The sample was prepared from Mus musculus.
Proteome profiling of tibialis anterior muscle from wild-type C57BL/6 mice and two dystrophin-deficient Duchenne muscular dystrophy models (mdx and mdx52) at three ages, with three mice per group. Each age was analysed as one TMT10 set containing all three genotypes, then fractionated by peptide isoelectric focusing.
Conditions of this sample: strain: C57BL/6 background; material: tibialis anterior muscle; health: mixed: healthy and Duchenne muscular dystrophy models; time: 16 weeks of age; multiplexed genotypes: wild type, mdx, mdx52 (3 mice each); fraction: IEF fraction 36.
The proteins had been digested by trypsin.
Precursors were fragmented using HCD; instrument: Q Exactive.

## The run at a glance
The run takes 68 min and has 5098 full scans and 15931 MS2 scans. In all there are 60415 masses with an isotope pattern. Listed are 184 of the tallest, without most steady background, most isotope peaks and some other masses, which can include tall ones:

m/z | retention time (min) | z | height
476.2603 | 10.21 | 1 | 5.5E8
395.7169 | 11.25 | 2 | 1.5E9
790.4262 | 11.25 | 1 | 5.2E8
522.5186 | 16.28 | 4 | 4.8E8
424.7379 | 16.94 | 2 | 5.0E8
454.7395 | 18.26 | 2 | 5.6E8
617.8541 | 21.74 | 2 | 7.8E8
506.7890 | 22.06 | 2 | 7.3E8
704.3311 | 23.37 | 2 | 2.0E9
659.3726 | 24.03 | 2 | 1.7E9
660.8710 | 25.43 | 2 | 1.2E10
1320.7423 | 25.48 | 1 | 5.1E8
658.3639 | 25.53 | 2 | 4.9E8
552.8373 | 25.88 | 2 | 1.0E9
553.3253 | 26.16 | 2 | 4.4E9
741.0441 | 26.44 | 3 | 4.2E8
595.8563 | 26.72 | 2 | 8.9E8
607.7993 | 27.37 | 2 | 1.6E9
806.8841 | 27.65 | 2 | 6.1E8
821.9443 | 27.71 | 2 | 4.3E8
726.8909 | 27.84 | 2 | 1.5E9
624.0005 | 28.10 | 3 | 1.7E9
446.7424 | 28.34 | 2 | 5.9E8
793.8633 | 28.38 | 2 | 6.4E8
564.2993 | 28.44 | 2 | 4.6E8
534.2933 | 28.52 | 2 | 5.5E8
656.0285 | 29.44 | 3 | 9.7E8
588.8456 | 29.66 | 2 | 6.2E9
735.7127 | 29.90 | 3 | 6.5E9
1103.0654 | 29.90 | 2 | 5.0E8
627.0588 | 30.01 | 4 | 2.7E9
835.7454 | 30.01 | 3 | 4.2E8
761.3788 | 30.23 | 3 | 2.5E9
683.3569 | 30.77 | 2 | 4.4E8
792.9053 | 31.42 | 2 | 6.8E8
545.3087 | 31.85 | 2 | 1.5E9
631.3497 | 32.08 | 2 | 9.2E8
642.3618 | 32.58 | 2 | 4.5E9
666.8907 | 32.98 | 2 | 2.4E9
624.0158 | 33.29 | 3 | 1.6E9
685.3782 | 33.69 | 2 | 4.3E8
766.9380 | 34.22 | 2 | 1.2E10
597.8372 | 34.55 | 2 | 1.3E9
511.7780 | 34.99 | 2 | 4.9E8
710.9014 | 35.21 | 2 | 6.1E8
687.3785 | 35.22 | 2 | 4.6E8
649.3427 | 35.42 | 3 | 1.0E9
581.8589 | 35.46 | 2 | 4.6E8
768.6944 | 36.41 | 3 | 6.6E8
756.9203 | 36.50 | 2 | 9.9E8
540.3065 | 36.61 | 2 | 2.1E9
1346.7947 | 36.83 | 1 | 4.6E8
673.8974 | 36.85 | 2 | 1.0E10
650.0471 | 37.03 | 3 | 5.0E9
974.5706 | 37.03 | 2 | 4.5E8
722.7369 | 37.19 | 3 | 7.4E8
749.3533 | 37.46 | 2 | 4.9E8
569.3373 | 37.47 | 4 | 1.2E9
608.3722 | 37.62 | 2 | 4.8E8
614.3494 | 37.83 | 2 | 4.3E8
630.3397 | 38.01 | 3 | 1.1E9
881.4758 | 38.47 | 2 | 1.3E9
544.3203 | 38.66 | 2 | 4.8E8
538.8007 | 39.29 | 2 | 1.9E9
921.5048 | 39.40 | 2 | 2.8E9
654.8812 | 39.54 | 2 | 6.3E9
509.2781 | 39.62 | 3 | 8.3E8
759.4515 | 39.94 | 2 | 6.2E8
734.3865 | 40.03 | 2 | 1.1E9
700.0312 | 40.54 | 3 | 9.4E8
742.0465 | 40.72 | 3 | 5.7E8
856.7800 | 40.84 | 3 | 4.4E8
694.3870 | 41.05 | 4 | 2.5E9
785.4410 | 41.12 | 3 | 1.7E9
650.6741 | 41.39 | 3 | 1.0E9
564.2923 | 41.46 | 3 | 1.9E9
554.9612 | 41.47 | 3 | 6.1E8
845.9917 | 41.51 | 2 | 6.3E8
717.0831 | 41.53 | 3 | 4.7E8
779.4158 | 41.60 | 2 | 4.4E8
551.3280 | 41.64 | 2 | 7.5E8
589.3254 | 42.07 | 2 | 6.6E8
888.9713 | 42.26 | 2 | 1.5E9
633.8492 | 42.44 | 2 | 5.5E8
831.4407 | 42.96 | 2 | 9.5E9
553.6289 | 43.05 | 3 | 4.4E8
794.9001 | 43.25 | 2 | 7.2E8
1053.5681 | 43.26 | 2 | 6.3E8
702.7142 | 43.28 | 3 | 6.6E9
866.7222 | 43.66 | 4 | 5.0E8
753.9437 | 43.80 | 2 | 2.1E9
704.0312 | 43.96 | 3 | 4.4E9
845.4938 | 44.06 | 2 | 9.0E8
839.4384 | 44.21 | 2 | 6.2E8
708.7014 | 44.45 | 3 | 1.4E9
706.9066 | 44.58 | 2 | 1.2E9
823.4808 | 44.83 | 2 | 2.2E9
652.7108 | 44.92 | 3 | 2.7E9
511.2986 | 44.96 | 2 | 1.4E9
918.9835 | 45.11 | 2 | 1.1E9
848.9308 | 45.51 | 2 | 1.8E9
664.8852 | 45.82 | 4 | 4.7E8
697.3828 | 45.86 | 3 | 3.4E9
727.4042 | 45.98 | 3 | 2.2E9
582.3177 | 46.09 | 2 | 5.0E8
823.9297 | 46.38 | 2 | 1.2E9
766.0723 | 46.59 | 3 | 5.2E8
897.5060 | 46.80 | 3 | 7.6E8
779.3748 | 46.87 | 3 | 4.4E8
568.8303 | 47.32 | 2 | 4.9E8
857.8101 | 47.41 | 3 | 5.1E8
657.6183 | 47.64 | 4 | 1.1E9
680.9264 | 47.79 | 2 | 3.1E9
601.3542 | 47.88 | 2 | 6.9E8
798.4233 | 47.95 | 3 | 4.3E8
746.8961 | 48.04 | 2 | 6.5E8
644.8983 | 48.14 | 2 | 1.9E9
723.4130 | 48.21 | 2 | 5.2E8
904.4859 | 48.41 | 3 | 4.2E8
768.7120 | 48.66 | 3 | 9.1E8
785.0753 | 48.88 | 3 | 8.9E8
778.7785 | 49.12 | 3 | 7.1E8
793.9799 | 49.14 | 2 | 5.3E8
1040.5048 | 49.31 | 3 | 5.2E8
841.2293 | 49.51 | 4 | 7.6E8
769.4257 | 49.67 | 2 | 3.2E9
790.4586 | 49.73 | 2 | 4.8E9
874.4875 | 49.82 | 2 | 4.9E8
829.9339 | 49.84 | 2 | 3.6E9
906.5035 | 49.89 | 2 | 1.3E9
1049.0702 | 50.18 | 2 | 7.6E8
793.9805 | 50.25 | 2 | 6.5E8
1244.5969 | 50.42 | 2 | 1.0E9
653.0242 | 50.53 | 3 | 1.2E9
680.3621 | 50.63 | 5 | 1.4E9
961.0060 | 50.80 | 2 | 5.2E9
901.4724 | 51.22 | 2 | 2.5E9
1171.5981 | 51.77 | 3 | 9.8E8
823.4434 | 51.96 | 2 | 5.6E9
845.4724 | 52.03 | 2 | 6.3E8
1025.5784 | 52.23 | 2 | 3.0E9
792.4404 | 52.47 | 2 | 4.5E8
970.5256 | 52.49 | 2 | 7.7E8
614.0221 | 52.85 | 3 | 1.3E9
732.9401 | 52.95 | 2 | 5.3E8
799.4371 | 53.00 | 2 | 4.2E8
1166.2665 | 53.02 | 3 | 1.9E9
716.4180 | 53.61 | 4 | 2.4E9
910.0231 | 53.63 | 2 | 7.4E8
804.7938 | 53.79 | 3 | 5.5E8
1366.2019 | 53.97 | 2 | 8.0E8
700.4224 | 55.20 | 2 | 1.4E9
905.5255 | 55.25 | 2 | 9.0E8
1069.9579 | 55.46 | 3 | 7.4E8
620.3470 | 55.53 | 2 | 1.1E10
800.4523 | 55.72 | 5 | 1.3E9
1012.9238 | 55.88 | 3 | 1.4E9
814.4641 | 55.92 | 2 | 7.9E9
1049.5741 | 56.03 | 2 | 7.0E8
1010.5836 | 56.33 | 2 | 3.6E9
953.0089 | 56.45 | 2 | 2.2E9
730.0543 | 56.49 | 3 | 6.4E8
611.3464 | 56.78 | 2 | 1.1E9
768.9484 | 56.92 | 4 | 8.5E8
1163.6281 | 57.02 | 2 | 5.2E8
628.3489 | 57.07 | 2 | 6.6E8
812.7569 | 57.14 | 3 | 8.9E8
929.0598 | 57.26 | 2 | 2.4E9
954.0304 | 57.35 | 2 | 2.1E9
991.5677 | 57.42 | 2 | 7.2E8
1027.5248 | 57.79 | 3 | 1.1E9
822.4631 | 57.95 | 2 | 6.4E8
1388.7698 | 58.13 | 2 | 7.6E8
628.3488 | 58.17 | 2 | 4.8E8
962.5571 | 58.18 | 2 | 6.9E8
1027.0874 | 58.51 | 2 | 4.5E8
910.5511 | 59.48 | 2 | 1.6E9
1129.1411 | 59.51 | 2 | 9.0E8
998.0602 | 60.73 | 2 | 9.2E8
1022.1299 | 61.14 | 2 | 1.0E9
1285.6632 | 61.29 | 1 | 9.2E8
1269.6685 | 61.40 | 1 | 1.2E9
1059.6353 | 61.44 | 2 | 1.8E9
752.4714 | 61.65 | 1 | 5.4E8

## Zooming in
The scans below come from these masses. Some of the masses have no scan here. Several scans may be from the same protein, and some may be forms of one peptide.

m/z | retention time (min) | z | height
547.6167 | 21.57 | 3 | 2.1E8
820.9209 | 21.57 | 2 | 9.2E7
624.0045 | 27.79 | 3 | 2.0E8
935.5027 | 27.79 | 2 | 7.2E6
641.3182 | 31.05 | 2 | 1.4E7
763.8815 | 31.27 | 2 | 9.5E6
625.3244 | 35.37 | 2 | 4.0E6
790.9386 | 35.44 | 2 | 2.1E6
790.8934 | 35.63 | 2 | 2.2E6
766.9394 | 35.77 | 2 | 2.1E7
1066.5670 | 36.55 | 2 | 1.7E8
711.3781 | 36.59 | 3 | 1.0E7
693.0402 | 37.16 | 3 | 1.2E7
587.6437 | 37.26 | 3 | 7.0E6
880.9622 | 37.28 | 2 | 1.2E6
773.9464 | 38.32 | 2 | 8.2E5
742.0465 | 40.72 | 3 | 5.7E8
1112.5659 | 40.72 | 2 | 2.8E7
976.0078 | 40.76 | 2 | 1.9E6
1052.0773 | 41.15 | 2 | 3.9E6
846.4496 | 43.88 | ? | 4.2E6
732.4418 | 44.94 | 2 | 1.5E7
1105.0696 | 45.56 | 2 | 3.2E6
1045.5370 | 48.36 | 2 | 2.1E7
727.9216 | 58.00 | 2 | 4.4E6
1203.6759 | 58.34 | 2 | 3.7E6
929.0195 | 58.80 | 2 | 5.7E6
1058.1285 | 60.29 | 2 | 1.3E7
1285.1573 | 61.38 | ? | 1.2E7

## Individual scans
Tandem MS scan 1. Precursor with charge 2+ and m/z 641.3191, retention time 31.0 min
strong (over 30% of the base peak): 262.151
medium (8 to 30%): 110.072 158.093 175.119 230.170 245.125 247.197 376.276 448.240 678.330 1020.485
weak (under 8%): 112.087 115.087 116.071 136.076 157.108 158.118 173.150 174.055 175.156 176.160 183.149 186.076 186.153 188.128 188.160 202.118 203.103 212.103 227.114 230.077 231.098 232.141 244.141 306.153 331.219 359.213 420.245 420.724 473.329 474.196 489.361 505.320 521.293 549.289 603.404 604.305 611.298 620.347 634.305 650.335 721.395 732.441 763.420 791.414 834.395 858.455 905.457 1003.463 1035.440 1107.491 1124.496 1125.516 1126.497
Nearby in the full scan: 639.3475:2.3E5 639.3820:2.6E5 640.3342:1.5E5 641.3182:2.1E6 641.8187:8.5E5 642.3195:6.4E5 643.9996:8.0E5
Potential peptides:
1. (tmt)-W(diox)TEINDSR | 0.90
Fragment assignments:
  175.119 y1
  262.151 y2
  604.305 y5
  834.395 y7
  448.240 b1
  549.289 b2
  678.330 b3
  791.414 b4
  905.457 b5
  1020.485 b6
  157.108 y1-H2O
  158.093 y1-NH3
  244.141 y2-H2O
  245.125 y2-NH3
  474.196 y4-NH3
  1003.463 b6-NH3
  420.245 a1
  521.293 a2
  650.335 a3
  763.420 a4
  203.103 int(TE-CO)
  230.077 int(ND)
  231.098 int(TE)
  112.087 immonium R-NH3
  230.170 intact tag

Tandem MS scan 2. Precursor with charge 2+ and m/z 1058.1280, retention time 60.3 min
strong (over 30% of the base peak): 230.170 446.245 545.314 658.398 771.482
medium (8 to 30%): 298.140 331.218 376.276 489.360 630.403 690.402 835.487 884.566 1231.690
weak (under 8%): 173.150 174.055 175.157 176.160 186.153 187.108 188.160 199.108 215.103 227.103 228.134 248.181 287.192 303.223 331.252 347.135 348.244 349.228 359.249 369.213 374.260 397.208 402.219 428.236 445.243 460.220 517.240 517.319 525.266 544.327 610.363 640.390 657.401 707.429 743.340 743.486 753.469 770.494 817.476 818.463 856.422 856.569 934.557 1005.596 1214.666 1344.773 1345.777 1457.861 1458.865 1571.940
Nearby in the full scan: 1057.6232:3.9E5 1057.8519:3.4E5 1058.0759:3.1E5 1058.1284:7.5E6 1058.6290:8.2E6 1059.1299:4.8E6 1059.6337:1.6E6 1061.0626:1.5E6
Potential peptides:
1. (tmt)-TDVLILPEAVQW(diox)IK(tmt) | 0.90
Fragment assignments:
  376.276 y1
  489.360 y2
  707.429 y3
  835.487 y4
  934.557 y5
  1005.596 y6
  1231.690 y8
  1344.773 y9
  1457.861 y10
  331.218 b1
  446.245 b2
  545.314 b3
  658.398 b4
  771.482 b5
  884.566 b6
  359.249 y1-NH3
  690.402 y3-NH3
  817.476 y4-H2O
  818.463 y4-NH3
  1214.666 y8-NH3
  428.236 b2-H2O
  640.390 b4-H2O
  753.469 b5-H2O
  303.223 a1
  517.319 a3
  630.403 a4
  743.486 a5
  856.569 a6
  187.108 int(DV-CO)
  199.108 int(PE-CO)
  215.103 int(DV)
  227.103 int(PE)
  228.134 int(VQ)
  298.140 int(PEA)
  347.135 int(QW(diox))
  397.208 int(PEAV)
  460.220 int(QW(diox)I)
  517.240 int(AVQW(diox))
  525.266 int(PEAVQ)
  743.340 int(PEAVQW(diox))
  230.170 intact tag
  1345.777 y9 isotope
  1458.865 y10 isotope

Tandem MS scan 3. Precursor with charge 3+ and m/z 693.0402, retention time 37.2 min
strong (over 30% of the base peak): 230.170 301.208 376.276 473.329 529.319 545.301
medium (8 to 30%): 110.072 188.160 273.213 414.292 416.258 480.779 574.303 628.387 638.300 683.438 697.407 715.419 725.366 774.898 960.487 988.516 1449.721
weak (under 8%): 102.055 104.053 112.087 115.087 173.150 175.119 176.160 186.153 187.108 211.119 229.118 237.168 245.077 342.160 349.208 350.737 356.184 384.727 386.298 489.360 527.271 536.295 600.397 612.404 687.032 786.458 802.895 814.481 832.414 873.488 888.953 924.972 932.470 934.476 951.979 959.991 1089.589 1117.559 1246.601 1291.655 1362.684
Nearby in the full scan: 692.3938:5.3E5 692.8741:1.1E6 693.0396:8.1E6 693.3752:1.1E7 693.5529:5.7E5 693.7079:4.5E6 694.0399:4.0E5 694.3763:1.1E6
Potential peptides:
1. (tmt)-ALDVSASDEEMARPK(tmt) | 0.99
Fragment assignments:
  376.276 y1
  473.329 y2
  237.168 y2++
  350.737 y4++
  416.258 y5++
  480.779 y6++
  1089.589 y7
  545.301 y7++
  1291.655 y9
  1362.684 y10
  1449.721 y11
  725.366 y11++
  774.898 y12++
  832.414 y13++
  888.953 y14++
  301.208 b1
  414.292 b2
  529.319 b3
  628.387 b4
  715.419 b5
  786.458 b6
  873.488 b7
  988.516 b8
  1117.559 b9
  1246.601 b10
  802.895 b13++
  612.404 y3-NH3
  683.438 y4-NH3
  814.481 y5-NH3
  536.295 y7-H2O++
  697.407 b5-H2O
  273.213 a1
  386.298 a2
  687.032 precursor-H2O+++
  187.108 int(VS)
  229.118 int(LD)
  245.077 int(DE)
  102.055 immonium E
  104.053 immonium M
  112.087 immonium R-NH3
  230.170 intact tag

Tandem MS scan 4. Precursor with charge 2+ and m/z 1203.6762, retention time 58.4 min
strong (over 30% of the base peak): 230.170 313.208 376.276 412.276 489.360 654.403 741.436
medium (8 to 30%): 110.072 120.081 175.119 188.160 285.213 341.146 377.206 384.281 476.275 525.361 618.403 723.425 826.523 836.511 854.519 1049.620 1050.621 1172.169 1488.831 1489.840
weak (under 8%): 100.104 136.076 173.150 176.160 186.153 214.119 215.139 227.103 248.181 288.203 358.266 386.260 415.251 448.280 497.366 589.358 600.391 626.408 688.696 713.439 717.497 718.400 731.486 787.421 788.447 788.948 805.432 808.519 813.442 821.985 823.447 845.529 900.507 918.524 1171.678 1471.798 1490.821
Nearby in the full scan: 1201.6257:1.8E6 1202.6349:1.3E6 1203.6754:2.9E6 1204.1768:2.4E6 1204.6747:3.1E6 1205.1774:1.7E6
Potential peptides:
1. (tmt)-M(ox)VLESLPENVGFNIEIK(tmt) | 0.99
Fragment assignments:
  376.276 y1
  489.360 y2
  618.403 y3
  731.486 y4
  845.529 y5
  1049.620 y7
  1488.831 y11
  377.206 b1
  476.275 b2
  589.358 b3
  718.400 b4
  805.432 b5
  918.524 b6
  358.266 y1-H2O
  600.391 y3-H2O
  1471.798 y11-NH3
  412.276 b2-CH4SO
  525.361 b3-CH4SO
  654.403 b4-CH4SO
  741.436 b5-CH4SO
  787.421 b5-H2O
  854.519 b6-CH4SO
  900.507 b6-H2O
  448.280 a2
  1171.678 precursor-CH4SO++
  341.146 int(PEN)
  120.081 immonium F
  230.170 intact tag
  1050.621 y7 isotope
  1489.840 y11 isotope

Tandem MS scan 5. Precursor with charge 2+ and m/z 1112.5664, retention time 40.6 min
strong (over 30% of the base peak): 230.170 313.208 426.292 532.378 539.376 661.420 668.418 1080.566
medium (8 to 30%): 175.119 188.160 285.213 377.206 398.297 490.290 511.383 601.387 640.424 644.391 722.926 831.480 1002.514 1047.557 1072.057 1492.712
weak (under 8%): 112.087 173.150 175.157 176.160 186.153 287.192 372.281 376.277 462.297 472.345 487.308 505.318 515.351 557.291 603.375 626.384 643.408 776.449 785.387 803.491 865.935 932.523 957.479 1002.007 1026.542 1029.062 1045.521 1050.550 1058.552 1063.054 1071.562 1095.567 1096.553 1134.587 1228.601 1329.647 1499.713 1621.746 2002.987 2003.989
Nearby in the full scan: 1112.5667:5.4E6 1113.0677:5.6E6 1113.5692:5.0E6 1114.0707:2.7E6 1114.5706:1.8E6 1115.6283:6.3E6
Potential peptides:
1. (tmt)-M(ox)LLEYTDSSYDEK(tmt)R | 0.99
Fragment assignments:
  175.119 y1
  532.378 y2
  661.420 y3
  776.449 y4
  1026.542 y6
  557.291 y7++
  1228.601 y8
  1329.647 y9
  1492.712 y10
  1621.746 y11
  377.206 b1
  490.290 b2
  603.375 b3
  515.351 y2-NH3
  643.408 y3-H2O
  644.391 y3-NH3
  1095.567 y7-H2O
  1096.553 y7-NH3
  426.292 b2-CH4SO
  539.376 b3-CH4SO
  668.418 b4-CH4SO
  831.480 b5-CH4SO
  1047.557 b7-CH4SO
  1134.587 b8-CH4SO
  1499.713 b11-CH4SO
  462.297 a2
  1080.566 precursor-CH4SO++
  112.087 immonium R-NH3
  230.170 intact tag

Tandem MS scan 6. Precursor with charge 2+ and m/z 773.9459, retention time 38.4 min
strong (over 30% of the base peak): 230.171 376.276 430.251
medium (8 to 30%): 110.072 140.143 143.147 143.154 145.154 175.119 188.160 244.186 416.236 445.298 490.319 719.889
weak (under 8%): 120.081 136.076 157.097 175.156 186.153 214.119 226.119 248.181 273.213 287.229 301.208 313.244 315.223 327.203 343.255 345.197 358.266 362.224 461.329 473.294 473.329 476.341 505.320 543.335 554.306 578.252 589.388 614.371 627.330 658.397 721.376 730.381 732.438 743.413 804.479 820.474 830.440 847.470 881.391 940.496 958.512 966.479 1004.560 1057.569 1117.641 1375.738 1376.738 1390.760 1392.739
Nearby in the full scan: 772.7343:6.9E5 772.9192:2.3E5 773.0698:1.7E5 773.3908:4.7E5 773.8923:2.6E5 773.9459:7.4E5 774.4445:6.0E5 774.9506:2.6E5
Potential peptides: unknown

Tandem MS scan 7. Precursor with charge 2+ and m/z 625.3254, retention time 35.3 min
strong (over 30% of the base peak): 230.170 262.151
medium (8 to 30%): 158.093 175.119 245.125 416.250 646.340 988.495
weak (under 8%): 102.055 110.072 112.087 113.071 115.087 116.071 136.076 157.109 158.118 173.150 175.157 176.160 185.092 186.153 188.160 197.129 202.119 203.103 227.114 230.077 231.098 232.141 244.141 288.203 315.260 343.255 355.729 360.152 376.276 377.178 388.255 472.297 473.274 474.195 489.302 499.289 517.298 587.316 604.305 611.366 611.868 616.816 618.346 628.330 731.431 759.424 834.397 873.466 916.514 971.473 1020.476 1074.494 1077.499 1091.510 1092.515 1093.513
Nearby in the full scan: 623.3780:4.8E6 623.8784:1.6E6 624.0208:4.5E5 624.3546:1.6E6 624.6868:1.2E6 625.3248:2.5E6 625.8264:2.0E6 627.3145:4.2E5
Relative to scan 1, this peptide measures about 31.99 Da lighter. The peaks in common include scan 1's y1, y2, y5 and y7. Shifted by that mass: that scan's b1 to 416.250, b2 to 517.298, b3 to 646.340, b4 to 759.424, b5 to 873.466.
Potential peptides:
1. (tmt)-WTEINDSR | 0.99
Fragment assignments:
  175.119 y1
  262.151 y2
  377.178 y3
  604.305 y5
  834.397 y7
  416.250 b1
  517.298 b2
  646.340 b3
  759.424 b4
  873.466 b5
  988.495 b6
  157.109 y1-H2O
  158.093 y1-NH3
  244.141 y2-H2O
  245.125 y2-NH3
  360.152 y3-NH3
  474.195 y4-NH3
  499.289 b2-H2O
  628.330 b3-H2O
  971.473 b6-NH3
  388.255 a1
  489.302 a2
  618.346 a3
  731.431 a4
  203.103 int(TE-CO)
  230.077 int(ND)
  231.098 int(TE)
  102.055 immonium E
  112.087 immonium R-NH3
  230.170 intact tag

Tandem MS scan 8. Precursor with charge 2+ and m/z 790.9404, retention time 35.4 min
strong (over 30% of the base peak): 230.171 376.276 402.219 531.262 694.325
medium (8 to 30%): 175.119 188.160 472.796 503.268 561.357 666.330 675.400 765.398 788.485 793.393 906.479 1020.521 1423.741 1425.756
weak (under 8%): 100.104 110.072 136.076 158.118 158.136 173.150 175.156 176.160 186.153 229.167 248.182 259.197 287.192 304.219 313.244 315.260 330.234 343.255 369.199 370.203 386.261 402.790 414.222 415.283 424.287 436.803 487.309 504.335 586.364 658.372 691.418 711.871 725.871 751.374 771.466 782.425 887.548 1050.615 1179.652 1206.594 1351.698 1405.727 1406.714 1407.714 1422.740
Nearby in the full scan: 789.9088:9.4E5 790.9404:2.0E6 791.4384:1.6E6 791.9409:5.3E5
Potential peptides:
1. (tmt)-GDEYVINGQK(tmt) | 0.99
Fragment assignments:
  376.276 y1
  504.335 y2
  561.357 y3
  675.400 y4
  788.485 y5
  887.548 y6
  1050.615 y7
  1179.652 y8
  287.192 b1
  402.219 b2
  531.262 b3
  694.325 b4
  793.393 b5
  906.479 b6
  1020.521 b7
  487.309 y2-NH3
  658.372 y4-NH3
  259.197 a1
  503.268 a3
  666.330 a4
  765.398 a5
  782.425 precursor-NH3++
  136.076 immonium Y
  230.171 intact tag

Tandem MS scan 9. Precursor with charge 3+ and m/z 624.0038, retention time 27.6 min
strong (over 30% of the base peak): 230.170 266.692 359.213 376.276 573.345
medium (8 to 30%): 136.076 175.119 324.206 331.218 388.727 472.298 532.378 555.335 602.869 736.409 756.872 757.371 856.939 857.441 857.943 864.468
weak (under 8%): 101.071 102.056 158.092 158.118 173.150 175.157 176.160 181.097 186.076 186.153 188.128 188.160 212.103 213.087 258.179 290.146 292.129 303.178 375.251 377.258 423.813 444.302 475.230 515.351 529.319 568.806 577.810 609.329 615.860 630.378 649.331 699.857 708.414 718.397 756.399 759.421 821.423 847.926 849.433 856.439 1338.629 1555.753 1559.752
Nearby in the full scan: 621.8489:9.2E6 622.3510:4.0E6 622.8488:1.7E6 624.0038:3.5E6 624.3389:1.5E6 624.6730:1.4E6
Potential peptides:
1. (tmt)-ELTYQTEEDRK(tmt) | 0.99
Fragment assignments:
  376.276 y1
  532.378 y2
  266.692 y2++
  324.206 y3++
  388.727 y4++
  649.331 y8++
  699.857 y9++
  756.399 y10++
  359.213 b1
  472.298 b2
  573.345 b3
  736.409 b4
  864.468 b5
  1338.629 b9
  515.351 y2-NH3
  258.179 y2-NH3++
  630.378 y3-NH3
  759.421 y4-NH3
  555.335 b3-H2O
  718.397 b4-H2O
  331.218 a1
  444.302 a2
  708.414 a4
  292.129 int(YQ)
  101.071 immonium Q
  102.056 immonium E
  136.076 immonium Y
  230.170 intact tag

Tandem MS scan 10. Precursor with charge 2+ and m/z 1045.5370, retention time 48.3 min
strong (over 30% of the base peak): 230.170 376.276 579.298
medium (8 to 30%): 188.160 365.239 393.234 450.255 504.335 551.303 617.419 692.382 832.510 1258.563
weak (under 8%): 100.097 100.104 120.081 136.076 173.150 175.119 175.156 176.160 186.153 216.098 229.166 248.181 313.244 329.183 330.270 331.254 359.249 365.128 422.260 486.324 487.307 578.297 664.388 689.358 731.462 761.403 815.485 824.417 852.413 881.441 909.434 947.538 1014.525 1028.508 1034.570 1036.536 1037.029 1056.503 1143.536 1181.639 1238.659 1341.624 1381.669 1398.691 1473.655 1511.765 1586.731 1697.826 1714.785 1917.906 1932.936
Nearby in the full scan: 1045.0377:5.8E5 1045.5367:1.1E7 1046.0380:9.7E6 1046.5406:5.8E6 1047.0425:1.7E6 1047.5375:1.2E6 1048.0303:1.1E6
Potential peptides:
1. (tmt)-YGEIC(cam)GFSDTNLQK(tmt) | 0.99
Fragment assignments:
  376.276 y1
  504.335 y2
  617.419 y3
  731.462 y4
  832.510 y5
  947.538 y6
  1034.570 y7
  1181.639 y8
  1238.659 y9
  1398.691 y10
  1511.765 y11
  1697.826 y13
  393.234 b1
  450.255 b2
  579.298 b3
  692.382 b4
  852.413 b5
  909.434 b6
  1056.503 b7
  1143.536 b8
  1258.563 b9
  1473.655 b11
  1586.731 b12
  1714.785 b13
  359.249 y1-NH3
  486.324 y2-H2O
  487.307 y2-NH3
  815.485 y5-NH3
  1381.669 y10-NH3
  365.239 a1
  422.260 a2
  551.303 a3
  664.388 a4
  824.417 a5
  881.441 a6
  1028.508 a7
  1036.536 precursor-H2O++
  1037.029 precursor-NH3++
  216.098 int(TN)
  329.183 int(TNL)
  365.128 int(C(cam)GF)
  120.081 immonium F
  136.076 immonium Y
  230.170 intact tag

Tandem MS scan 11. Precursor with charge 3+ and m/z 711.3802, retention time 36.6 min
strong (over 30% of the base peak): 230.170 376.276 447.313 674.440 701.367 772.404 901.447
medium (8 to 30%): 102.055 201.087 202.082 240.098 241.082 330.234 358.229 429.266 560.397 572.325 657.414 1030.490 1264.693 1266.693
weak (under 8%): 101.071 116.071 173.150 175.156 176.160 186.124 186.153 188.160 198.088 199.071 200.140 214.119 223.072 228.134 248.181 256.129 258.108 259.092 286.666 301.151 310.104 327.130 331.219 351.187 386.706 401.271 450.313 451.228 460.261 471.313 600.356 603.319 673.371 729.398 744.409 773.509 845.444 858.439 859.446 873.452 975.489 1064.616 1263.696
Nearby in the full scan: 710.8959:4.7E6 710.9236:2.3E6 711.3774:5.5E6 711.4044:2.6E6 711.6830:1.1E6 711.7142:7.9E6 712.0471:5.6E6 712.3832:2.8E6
Potential peptides:
1. (tmt)-QAE(me)EAEEQSNVNLAK(tmt) | 0.90
Fragment assignments:
  376.276 y1
  447.313 y2
  560.397 y3
  674.440 y4
  773.509 y5
  358.229 b1
  429.266 b2
  572.325 b3
  701.367 b4
  772.404 b5
  901.447 b6
  1030.490 b7
  657.414 y4-NH3
  330.234 a1
  401.271 a2
  673.371 a4
  744.409 a5
  873.452 a6
  186.124 int(NV-CO)
  200.140 int(NL-CO)
  201.087 int(EA)
  202.082 int(SN)
  214.119 int(NV)
  228.134 int(NL)
  240.098 int(EQ-H2O)
  241.082 int(EE-H2O)
  258.108 int(EQ)
  259.092 int(EE)
  301.151 int(SNV)
  101.071 immonium Q
  102.055 immonium E
  230.170 intact tag

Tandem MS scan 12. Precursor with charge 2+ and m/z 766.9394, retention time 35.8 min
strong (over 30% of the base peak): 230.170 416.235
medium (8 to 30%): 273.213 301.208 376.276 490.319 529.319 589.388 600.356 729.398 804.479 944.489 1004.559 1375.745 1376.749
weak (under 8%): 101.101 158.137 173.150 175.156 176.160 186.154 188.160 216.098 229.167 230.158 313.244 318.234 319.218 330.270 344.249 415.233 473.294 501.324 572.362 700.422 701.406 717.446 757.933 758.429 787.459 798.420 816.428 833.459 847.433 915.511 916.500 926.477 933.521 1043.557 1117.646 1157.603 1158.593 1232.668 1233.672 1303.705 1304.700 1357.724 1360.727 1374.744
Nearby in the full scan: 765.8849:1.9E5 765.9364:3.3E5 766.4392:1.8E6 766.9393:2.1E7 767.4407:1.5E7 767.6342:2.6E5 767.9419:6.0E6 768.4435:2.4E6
Potential peptides:
1. (tmt)-ADIAESQVNK(tmt) | 0.99
Fragment assignments:
  376.276 y1
  490.319 y2
  589.388 y3
  717.446 y4
  804.479 y5
  933.521 y6
  1004.559 y7
  1117.646 y8
  1232.668 y9
  301.208 b1
  416.235 b2
  529.319 b3
  600.356 b4
  729.398 b5
  816.428 b6
  944.489 b7
  1043.557 b8
  1157.603 b9
  473.294 y2-NH3
  572.362 y3-NH3
  700.422 y4-NH3
  787.459 y5-NH3
  915.511 y6-H2O
  916.500 y6-NH3
  798.420 b6-H2O
  926.477 b7-H2O
  273.213 a1
  501.324 a3
  701.406 a5
  757.933 precursor-H2O++
  758.429 precursor-NH3++
  216.098 int(SQ)
  230.170 intact tag
  1233.672 y9 isotope

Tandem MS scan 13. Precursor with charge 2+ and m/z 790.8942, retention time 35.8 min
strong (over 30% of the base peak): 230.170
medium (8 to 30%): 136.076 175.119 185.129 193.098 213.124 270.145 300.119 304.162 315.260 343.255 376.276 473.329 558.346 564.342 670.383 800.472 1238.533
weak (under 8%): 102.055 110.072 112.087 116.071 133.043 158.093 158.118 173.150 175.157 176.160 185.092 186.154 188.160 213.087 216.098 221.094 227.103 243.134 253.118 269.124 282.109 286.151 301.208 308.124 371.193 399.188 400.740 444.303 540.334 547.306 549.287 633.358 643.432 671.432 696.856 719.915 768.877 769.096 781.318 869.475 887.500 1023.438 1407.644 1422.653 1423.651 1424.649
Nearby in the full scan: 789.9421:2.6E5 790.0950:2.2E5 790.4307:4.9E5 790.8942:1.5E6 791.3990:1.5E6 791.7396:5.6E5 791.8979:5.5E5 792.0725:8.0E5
Potential peptides:
1. (tmt)-ITNLESC(cam)TEER | 0.99
Fragment assignments:
  175.119 y1
  304.162 y2
  781.318 y6
  1023.438 y8
  1238.533 y10
  343.255 b1
  444.303 b2
  558.346 b3
  671.432 b4
  800.472 b5
  887.500 b6
  158.093 y1-NH3
  286.151 y2-H2O
  540.334 b3-H2O
  315.260 a1
  643.432 a4
  102.055 immonium E
  112.087 immonium R-NH3
  133.043 immonium C(cam)
  230.170 intact tag

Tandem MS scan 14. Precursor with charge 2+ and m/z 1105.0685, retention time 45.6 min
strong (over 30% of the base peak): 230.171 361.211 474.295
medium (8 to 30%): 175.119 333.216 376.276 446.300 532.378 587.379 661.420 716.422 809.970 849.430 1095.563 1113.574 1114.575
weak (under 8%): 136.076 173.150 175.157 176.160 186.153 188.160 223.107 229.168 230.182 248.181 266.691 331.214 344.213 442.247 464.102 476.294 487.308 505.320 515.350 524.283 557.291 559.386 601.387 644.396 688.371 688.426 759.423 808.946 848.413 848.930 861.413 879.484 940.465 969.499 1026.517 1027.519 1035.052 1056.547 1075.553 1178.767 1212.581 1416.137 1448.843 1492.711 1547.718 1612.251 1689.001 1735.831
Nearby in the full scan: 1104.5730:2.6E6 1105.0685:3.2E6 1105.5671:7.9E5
Potential peptides:
1. (tmt)-MLLEYTDSSYDEK(tmt)R picked at isotope +1 | 0.99
Fragment assignments:
  175.119 y1
  532.378 y2
  661.420 y3
  1113.574 y7
  557.291 y7++
  1492.711 y10
  361.211 b1
  474.295 b2
  587.379 b3
  716.422 b4
  879.484 b5
  1095.563 b7
  1547.718 b11
  515.350 y2-NH3
  644.396 y3-NH3
  759.423 y4-NH3
  333.216 a1
  446.300 a2
  559.386 a3
  688.426 a4
  487.308 int(EK(tmt))
  136.076 immonium Y
  230.171 intact tag
  1114.575 y7 isotope

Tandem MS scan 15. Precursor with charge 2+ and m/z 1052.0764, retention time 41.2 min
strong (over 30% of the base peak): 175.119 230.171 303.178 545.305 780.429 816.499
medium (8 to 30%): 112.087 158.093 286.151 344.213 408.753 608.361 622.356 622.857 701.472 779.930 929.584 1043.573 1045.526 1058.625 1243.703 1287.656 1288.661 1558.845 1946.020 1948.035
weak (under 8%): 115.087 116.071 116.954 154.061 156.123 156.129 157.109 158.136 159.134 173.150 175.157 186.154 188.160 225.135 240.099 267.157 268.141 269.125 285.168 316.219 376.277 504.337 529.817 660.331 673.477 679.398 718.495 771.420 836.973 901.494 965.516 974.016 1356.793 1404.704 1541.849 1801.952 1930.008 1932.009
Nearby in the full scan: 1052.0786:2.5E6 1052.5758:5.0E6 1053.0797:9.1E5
Potential peptides:
1. (tmt)-NK(tmt)DLEGQLSDLEQR | 0.99
Fragment assignments:
  175.119 y1
  303.178 y2
  545.305 y4
  660.331 y5
  1045.526 y9
  1287.656 y11
  344.213 b1
  701.472 b2
  816.499 b3
  929.584 b4
  1058.625 b5
  1243.703 b7
  622.356 b7++
  1356.793 b8
  1558.845 b10
  779.930 b10++
  157.109 y1-H2O
  158.093 y1-NH3
  285.168 y2-H2O
  286.151 y2-NH3
  771.420 b10-NH3++
  316.219 a1
  673.477 a2
  1043.573 precursor-NH3++
  112.087 immonium R-NH3
  230.171 intact tag
  780.429 b10++ isotope
  1288.661 y11 isotope

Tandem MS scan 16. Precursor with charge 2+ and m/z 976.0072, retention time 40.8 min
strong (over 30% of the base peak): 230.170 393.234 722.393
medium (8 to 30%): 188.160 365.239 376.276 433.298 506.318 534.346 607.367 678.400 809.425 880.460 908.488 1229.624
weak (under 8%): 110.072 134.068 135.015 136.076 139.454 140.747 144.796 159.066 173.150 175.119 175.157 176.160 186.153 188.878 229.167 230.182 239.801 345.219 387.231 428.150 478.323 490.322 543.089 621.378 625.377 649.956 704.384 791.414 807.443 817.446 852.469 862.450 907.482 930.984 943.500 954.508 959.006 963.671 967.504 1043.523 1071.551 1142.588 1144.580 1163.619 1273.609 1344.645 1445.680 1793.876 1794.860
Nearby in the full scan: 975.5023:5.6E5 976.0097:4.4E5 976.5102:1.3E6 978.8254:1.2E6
Potential peptides:
1. (tmt)-YLTDSAYTEGSTGK(tmt) | 0.99
Fragment assignments:
  376.276 y1
  433.298 y2
  534.346 y3
  621.378 y4
  678.400 y5
  807.443 y6
  908.488 y7
  1071.551 y8
  1142.588 y9
  1229.624 y10
  1344.645 y11
  393.234 b1
  506.318 b2
  607.367 b3
  722.393 b4
  809.425 b5
  880.460 b6
  1043.523 b7
  1144.580 b8
  1273.609 b9
  704.384 b4-H2O
  791.414 b5-H2O
  862.450 b6-H2O
  365.239 a1
  478.323 a2
  852.469 a6
  967.504 precursor-NH3++
  136.076 immonium Y
  230.170 intact tag

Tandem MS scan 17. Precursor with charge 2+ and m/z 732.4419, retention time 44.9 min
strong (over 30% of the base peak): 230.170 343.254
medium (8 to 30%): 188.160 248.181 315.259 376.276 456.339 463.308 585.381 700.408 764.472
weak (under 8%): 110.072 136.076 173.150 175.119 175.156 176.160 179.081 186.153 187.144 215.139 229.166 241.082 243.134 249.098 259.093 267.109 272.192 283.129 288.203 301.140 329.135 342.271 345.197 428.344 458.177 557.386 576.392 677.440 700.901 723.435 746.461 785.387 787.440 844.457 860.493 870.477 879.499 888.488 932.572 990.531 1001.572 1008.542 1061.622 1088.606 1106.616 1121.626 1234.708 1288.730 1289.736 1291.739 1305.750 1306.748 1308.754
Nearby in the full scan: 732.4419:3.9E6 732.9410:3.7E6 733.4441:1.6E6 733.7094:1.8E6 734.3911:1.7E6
Potential peptides:
1. (tmt)-LIEDSTLSK(tmt) | 0.99
Fragment assignments:
  376.276 y1
  463.308 y2
  576.392 y3
  677.440 y4
  764.472 y5
  879.499 y6
  1008.542 y7
  1121.626 y8
  343.254 b1
  456.339 b2
  585.381 b3
  700.408 b4
  787.440 b5
  888.488 b6
  1001.572 b7
  1088.606 b8
  746.461 y5-H2O
  990.531 y7-H2O
  870.477 b6-H2O
  315.259 a1
  428.344 a2
  557.386 a3
  860.493 a6
  723.435 precursor-H2O++
  187.144 int(TL-CO)
  215.139 int(TL)
  243.134 int(IE)
  230.170 intact tag

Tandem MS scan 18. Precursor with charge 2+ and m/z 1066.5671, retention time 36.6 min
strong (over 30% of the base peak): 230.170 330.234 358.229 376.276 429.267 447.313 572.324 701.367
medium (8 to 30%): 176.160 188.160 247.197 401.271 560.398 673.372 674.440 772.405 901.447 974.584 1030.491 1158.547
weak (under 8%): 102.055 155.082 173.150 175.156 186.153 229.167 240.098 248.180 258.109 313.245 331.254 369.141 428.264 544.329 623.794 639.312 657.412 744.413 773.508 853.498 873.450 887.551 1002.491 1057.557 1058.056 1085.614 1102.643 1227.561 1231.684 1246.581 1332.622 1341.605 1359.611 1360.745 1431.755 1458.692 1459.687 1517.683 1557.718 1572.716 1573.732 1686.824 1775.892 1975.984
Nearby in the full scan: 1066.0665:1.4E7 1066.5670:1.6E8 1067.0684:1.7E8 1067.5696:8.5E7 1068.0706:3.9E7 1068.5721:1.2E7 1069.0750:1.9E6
Same neutral mass as scan 11, in a different charge state and at about the same time. Shared peaks include scan 11's b5, b6, b7, y1, y2, y3, y4 and y5.
Potential peptides:
1. (tmt)-QAE(me)EAEEQSNVNLAK(tmt) | 0.90
Fragment assignments:
  376.276 y1
  447.313 y2
  560.398 y3
  674.440 y4
  773.508 y5
  887.551 y6
  974.584 y7
  1102.643 y8
  1231.684 y9
  1431.755 y11
  358.229 b1
  429.267 b2
  572.324 b3
  701.367 b4
  772.405 b5
  901.447 b6
  1030.491 b7
  1158.547 b8
  1359.611 b10
  1458.692 b11
  657.412 y4-NH3
  1085.614 y8-NH3
  1686.824 y13-NH3
  1227.561 b9-H2O
  1341.605 b10-H2O
  330.234 a1
  401.271 a2
  544.329 a3
  673.372 a4
  744.413 a5
  873.450 a6
  1002.491 a7
  1057.557 precursor-H2O++
  1058.056 precursor-NH3++
  240.098 int(EQ-H2O)
  258.109 int(EQ)
  102.055 immonium E
  230.170 intact tag

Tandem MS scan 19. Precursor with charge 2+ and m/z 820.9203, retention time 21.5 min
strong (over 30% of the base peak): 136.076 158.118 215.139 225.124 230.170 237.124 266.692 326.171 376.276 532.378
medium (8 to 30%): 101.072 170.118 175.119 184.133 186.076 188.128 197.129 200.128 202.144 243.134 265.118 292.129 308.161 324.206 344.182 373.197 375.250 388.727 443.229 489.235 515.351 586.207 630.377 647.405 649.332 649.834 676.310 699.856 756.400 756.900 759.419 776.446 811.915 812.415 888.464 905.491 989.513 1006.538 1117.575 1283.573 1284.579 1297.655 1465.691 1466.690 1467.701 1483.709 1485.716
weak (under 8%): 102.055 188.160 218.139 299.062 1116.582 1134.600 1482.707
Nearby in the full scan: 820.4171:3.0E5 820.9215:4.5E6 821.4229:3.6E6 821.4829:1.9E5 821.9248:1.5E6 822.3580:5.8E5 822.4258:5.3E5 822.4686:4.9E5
Against scan 9, this peptide measures about 229.16 Da lighter. Shared peaks include that scan's y1, y2, y8++, y9++ and y10++. Shifted by that mass: scan 9's b2 to 243.134, b3 to 344.182.
Potential peptides:
1. ELTYQTEEDRK(tmt) | 0.99
Fragment assignments:
  376.276 y1
  532.378 y2
  647.405 y3
  776.446 y4
  905.491 y5
  1006.538 y6
  1134.600 y7
  1297.655 y8
  649.332 y8++
  699.856 y9++
  756.400 y10++
  243.134 b2
  344.182 b3
  515.351 y2-NH3
  630.377 y3-NH3
  759.419 y4-NH3
  888.464 y5-NH3
  989.513 y6-NH3
  1116.582 y7-H2O
  1117.575 y7-NH3
  225.124 b2-H2O
  326.171 b3-H2O
  489.235 b4-H2O
  102.055 a1
  215.139 a2
  811.915 precursor-H2O++
  812.415 precursor-NH3++
  237.124 int(TY-CO)
  265.118 int(TY)
  292.129 int(YQ)
  101.072 immonium Q
  136.076 immonium Y
  230.170 intact tag
  649.834 y8++ isotope
  756.900 y10++ isotope

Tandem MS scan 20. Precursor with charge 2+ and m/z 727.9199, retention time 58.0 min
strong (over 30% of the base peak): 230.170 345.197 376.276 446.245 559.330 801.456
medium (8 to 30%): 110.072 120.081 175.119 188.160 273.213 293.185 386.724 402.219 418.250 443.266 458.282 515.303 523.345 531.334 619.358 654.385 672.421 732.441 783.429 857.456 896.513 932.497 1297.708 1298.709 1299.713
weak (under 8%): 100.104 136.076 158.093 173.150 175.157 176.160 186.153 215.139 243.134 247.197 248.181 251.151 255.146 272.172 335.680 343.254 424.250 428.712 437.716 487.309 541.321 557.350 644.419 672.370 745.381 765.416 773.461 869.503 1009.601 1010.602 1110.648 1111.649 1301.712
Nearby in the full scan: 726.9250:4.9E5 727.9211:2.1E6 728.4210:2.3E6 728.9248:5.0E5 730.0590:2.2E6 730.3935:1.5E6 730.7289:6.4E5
Potential peptides:
1. (tmt)-DTLLEMFK(tmt) | 0.99
Fragment assignments:
  376.276 y1
  523.345 y2
  654.385 y3
  783.429 y4
  896.513 y5
  1009.601 y6
  1110.648 y7
  345.197 b1
  446.245 b2
  559.330 b3
  672.421 b4
  801.456 b5
  932.497 b6
  765.416 y4-H2O
  541.321 b3-H2O
  418.250 a2
  531.334 a3
  644.419 a4
  773.461 a5
  215.139 int(TL)
  243.134 int(LE)
  120.081 immonium F
  230.170 intact tag
  1010.602 y6 isotope
  1111.649 y7 isotope

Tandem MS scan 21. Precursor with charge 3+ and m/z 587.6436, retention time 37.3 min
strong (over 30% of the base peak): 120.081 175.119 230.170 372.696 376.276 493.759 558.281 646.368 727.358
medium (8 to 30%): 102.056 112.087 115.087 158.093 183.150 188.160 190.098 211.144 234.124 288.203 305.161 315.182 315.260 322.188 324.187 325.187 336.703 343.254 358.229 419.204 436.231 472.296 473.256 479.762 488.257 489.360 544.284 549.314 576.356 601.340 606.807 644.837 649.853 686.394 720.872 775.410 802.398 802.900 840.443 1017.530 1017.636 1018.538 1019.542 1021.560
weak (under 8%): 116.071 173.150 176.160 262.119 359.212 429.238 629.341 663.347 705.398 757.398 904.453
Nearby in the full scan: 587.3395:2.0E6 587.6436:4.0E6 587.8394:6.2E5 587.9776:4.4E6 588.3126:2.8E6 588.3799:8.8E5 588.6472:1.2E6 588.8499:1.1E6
Potential peptides:
1. (tmt)-QDRDLEEPINFR | 0.99
Fragment assignments:
  175.119 y1
  322.188 y2
  436.231 y3
  549.314 y4
  646.368 y5
  775.410 y6
  904.453 y7
  1017.530 y8
  644.837 y10++
  358.229 b1
  473.256 b2
  315.182 b3++
  372.696 b4++
  429.238 b5++
  493.759 b6++
  558.281 b7++
  606.807 b8++
  663.347 b9++
  158.093 y1-NH3
  305.161 y2-NH3
  419.204 y3-NH3
  629.341 y5-NH3
  757.398 y6-H2O
  727.358 b4-NH3
  840.443 b5-NH3
  183.150 int(PI-CO)
  211.144 int(PI)
  234.124 int(NF-CO)
  262.119 int(NF)
  325.187 int(PIN)
  102.056 immonium E
  112.087 immonium R-NH3
  120.081 immonium F
  230.170 intact tag
  1018.538 y8 isotope
  1019.542 y8 2nd isotope

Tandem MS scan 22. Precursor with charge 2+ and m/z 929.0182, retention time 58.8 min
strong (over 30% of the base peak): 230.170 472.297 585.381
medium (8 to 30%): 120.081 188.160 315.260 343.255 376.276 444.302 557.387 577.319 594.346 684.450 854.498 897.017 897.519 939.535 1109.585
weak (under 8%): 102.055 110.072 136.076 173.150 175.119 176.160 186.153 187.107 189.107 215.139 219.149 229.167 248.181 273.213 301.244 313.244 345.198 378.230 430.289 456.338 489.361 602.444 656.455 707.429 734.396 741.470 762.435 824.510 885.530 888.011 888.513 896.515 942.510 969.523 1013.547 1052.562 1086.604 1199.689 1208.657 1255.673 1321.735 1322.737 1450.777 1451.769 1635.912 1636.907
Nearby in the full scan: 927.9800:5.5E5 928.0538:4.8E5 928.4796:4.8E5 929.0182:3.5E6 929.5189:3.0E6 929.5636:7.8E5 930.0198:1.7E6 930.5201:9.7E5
Potential peptides:
1. (tmt)-LELVGM(ox)DFIW(diox)K(tmt) | 0.90
Fragment assignments:
  376.276 y1
  594.346 y2
  707.429 y3
  854.498 y4
  969.523 y5
  343.255 b1
  472.297 b2
  585.381 b3
  684.450 b4
  741.470 b5
  888.513 b6
  577.319 y2-NH3
  1052.562 y6-CH4SO
  1109.585 y7-CH4SO
  1208.657 y8-CH4SO
  1321.735 y9-CH4SO
  1450.777 y10-CH4SO
  824.510 b6-CH4SO
  939.535 b7-CH4SO
  1086.604 b8-CH4SO
  1199.689 b9-CH4SO
  315.260 a1
  444.302 a2
  557.387 a3
  656.455 a4
  897.017 precursor-CH4SO++
  102.055 immonium E
  120.081 immonium F
  230.170 intact tag
  897.519 precursor-CH4SO++ isotope
  1322.737 y9-CH4SO isotope
  1451.769 y10-CH4SO isotope

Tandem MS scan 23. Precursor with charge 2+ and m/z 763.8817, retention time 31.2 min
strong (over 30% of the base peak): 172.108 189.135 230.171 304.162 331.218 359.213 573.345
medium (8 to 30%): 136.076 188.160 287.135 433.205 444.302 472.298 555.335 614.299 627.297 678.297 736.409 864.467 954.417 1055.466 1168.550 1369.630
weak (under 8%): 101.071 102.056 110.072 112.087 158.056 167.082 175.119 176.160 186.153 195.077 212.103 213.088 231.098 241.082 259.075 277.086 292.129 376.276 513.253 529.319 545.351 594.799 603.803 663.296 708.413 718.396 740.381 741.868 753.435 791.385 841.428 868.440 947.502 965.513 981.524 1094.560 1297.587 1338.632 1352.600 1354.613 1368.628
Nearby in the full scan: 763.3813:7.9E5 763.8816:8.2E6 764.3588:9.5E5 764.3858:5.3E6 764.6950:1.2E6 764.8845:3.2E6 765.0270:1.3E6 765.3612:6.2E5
Against scan 9, this peptide measures about 343.24 Da lighter. Recurring here: scan 9's b1, b2, b3, b4, b5 and b9. Moved by the same mass: that scan's y2 to 189.135 (y1 here).
Potential peptides:
1. (tmt)-ELTYQTEEDR(me) | 0.90
Fragment assignments:
  189.135 y1
  304.162 y2
  433.205 y3
  663.296 y5
  954.417 y7
  1055.466 y8
  1168.550 y9
  359.213 b1
  472.298 b2
  573.345 b3
  736.409 b4
  864.467 b5
  965.513 b6
  1094.560 b7
  1338.632 b9
  172.108 y1-NH3
  287.135 y2-NH3
  555.335 b3-H2O
  718.396 b4-H2O
  947.502 b6-H2O
  331.218 a1
  444.302 a2
  545.351 a3
  708.413 a4
  213.088 int(TE-H2O)
  231.098 int(TE)
  292.129 int(YQ)
  101.071 immonium Q
  102.056 immonium E
  136.076 immonium Y
  230.171 intact tag

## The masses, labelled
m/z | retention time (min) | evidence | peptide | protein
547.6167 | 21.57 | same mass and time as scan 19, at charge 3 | ELTYQTEEDRK(tmt) | Myh4 (or a close relative)
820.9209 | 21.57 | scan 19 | ELTYQTEEDRK(tmt) | Myh4 (or a close relative)
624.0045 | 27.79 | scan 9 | (tmt)-ELTYQTEEDRK(tmt) | Myh4 (or a close relative)
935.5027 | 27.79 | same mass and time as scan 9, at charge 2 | (tmt)-ELTYQTEEDRK(tmt) | Myh4 (or a close relative)
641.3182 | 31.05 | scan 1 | (tmt)-W(diox)TEINDSR | Tbrg4
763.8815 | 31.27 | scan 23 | (tmt)-ELTYQTEEDR(me) | Myh4 (or a close relative)
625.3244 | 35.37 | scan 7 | (tmt)-WTEINDSR | Tbrg4
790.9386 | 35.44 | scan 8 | (tmt)-GDEYVINGQK(tmt) | Acadm
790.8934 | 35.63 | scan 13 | (tmt)-ITNLESC(cam)TEER | Stradb
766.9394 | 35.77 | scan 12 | (tmt)-ADIAESQVNK(tmt) | Myh4 (or a close relative)
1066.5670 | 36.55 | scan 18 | (tmt)-QAE(me)EAEEQSNVNLAK(tmt) | Myh4 (or a close relative)
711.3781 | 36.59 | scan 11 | (tmt)-QAE(me)EAEEQSNVNLAK(tmt) | Myh4 (or a close relative)
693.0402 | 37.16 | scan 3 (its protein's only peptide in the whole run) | (tmt)-ALDVSASDEEMARPK(tmt) | Apeh (rests on one peptide)
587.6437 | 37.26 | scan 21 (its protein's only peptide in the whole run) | (tmt)-QDRDLEEPINFR | Il1rap (rests on one peptide)
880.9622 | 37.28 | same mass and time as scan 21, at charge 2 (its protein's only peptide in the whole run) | (tmt)-QDRDLEEPINFR | Il1rap (rests on one peptide)
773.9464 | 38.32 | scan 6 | unassigned | -
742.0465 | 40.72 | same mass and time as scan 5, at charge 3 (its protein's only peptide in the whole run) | (tmt)-M(ox)LLEYTDSSYDEK(tmt)R | Gstm1 (rests on one peptide)
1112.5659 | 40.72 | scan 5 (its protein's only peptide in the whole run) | (tmt)-M(ox)LLEYTDSSYDEK(tmt)R | Gstm1 (rests on one peptide)
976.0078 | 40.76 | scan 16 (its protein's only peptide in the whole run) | (tmt)-YLTDSAYTEGSTGK(tmt) | Trpv2 (rests on one peptide)
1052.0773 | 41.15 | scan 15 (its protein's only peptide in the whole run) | (tmt)-NK(tmt)DLEGQLSDLEQR | Homer1 (rests on one peptide)
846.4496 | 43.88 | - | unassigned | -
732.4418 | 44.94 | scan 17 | (tmt)-LIEDSTLSK(tmt) | Usp24
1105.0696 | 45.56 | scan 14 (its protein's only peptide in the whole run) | (tmt)-MLLEYTDSSYDEK(tmt)R picked at isotope +1 | Gstm1 (rests on one peptide)
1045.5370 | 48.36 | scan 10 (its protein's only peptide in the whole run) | (tmt)-YGEIC(cam)GFSDTNLQK(tmt) | Nlrx1 (rests on one peptide)
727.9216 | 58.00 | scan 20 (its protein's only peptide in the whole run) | (tmt)-DTLLEMFK(tmt) | Tars3 (rests on one peptide)
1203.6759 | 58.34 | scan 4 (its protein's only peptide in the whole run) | (tmt)-M(ox)VLESLPENVGFNIEIK(tmt) | Gpcpd1 (rests on one peptide)
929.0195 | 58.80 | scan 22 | (tmt)-LELVGM(ox)DFIW(diox)K(tmt) | Usp24
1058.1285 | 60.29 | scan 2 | (tmt)-TDVLILPEAVQW(diox)IK(tmt) | Erap1
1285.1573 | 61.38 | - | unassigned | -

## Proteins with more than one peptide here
- Scans 9, 11, 12, 18, 19 and 23: 4 peptides of Myosin-4 (Myh4, Q5SX39). These scans cover residues 1853-1863, 1885-1899 and 1914-1923 of its 1939 residues. Each could also come from a close relative.
- Scans 17 and 22: 2 peptides of Ubiquitin carboxyl-terminal hydrolase 24 (Usp24, B1AY13). These scans cover residues 410-418 and 815-825 of its 2617 residues.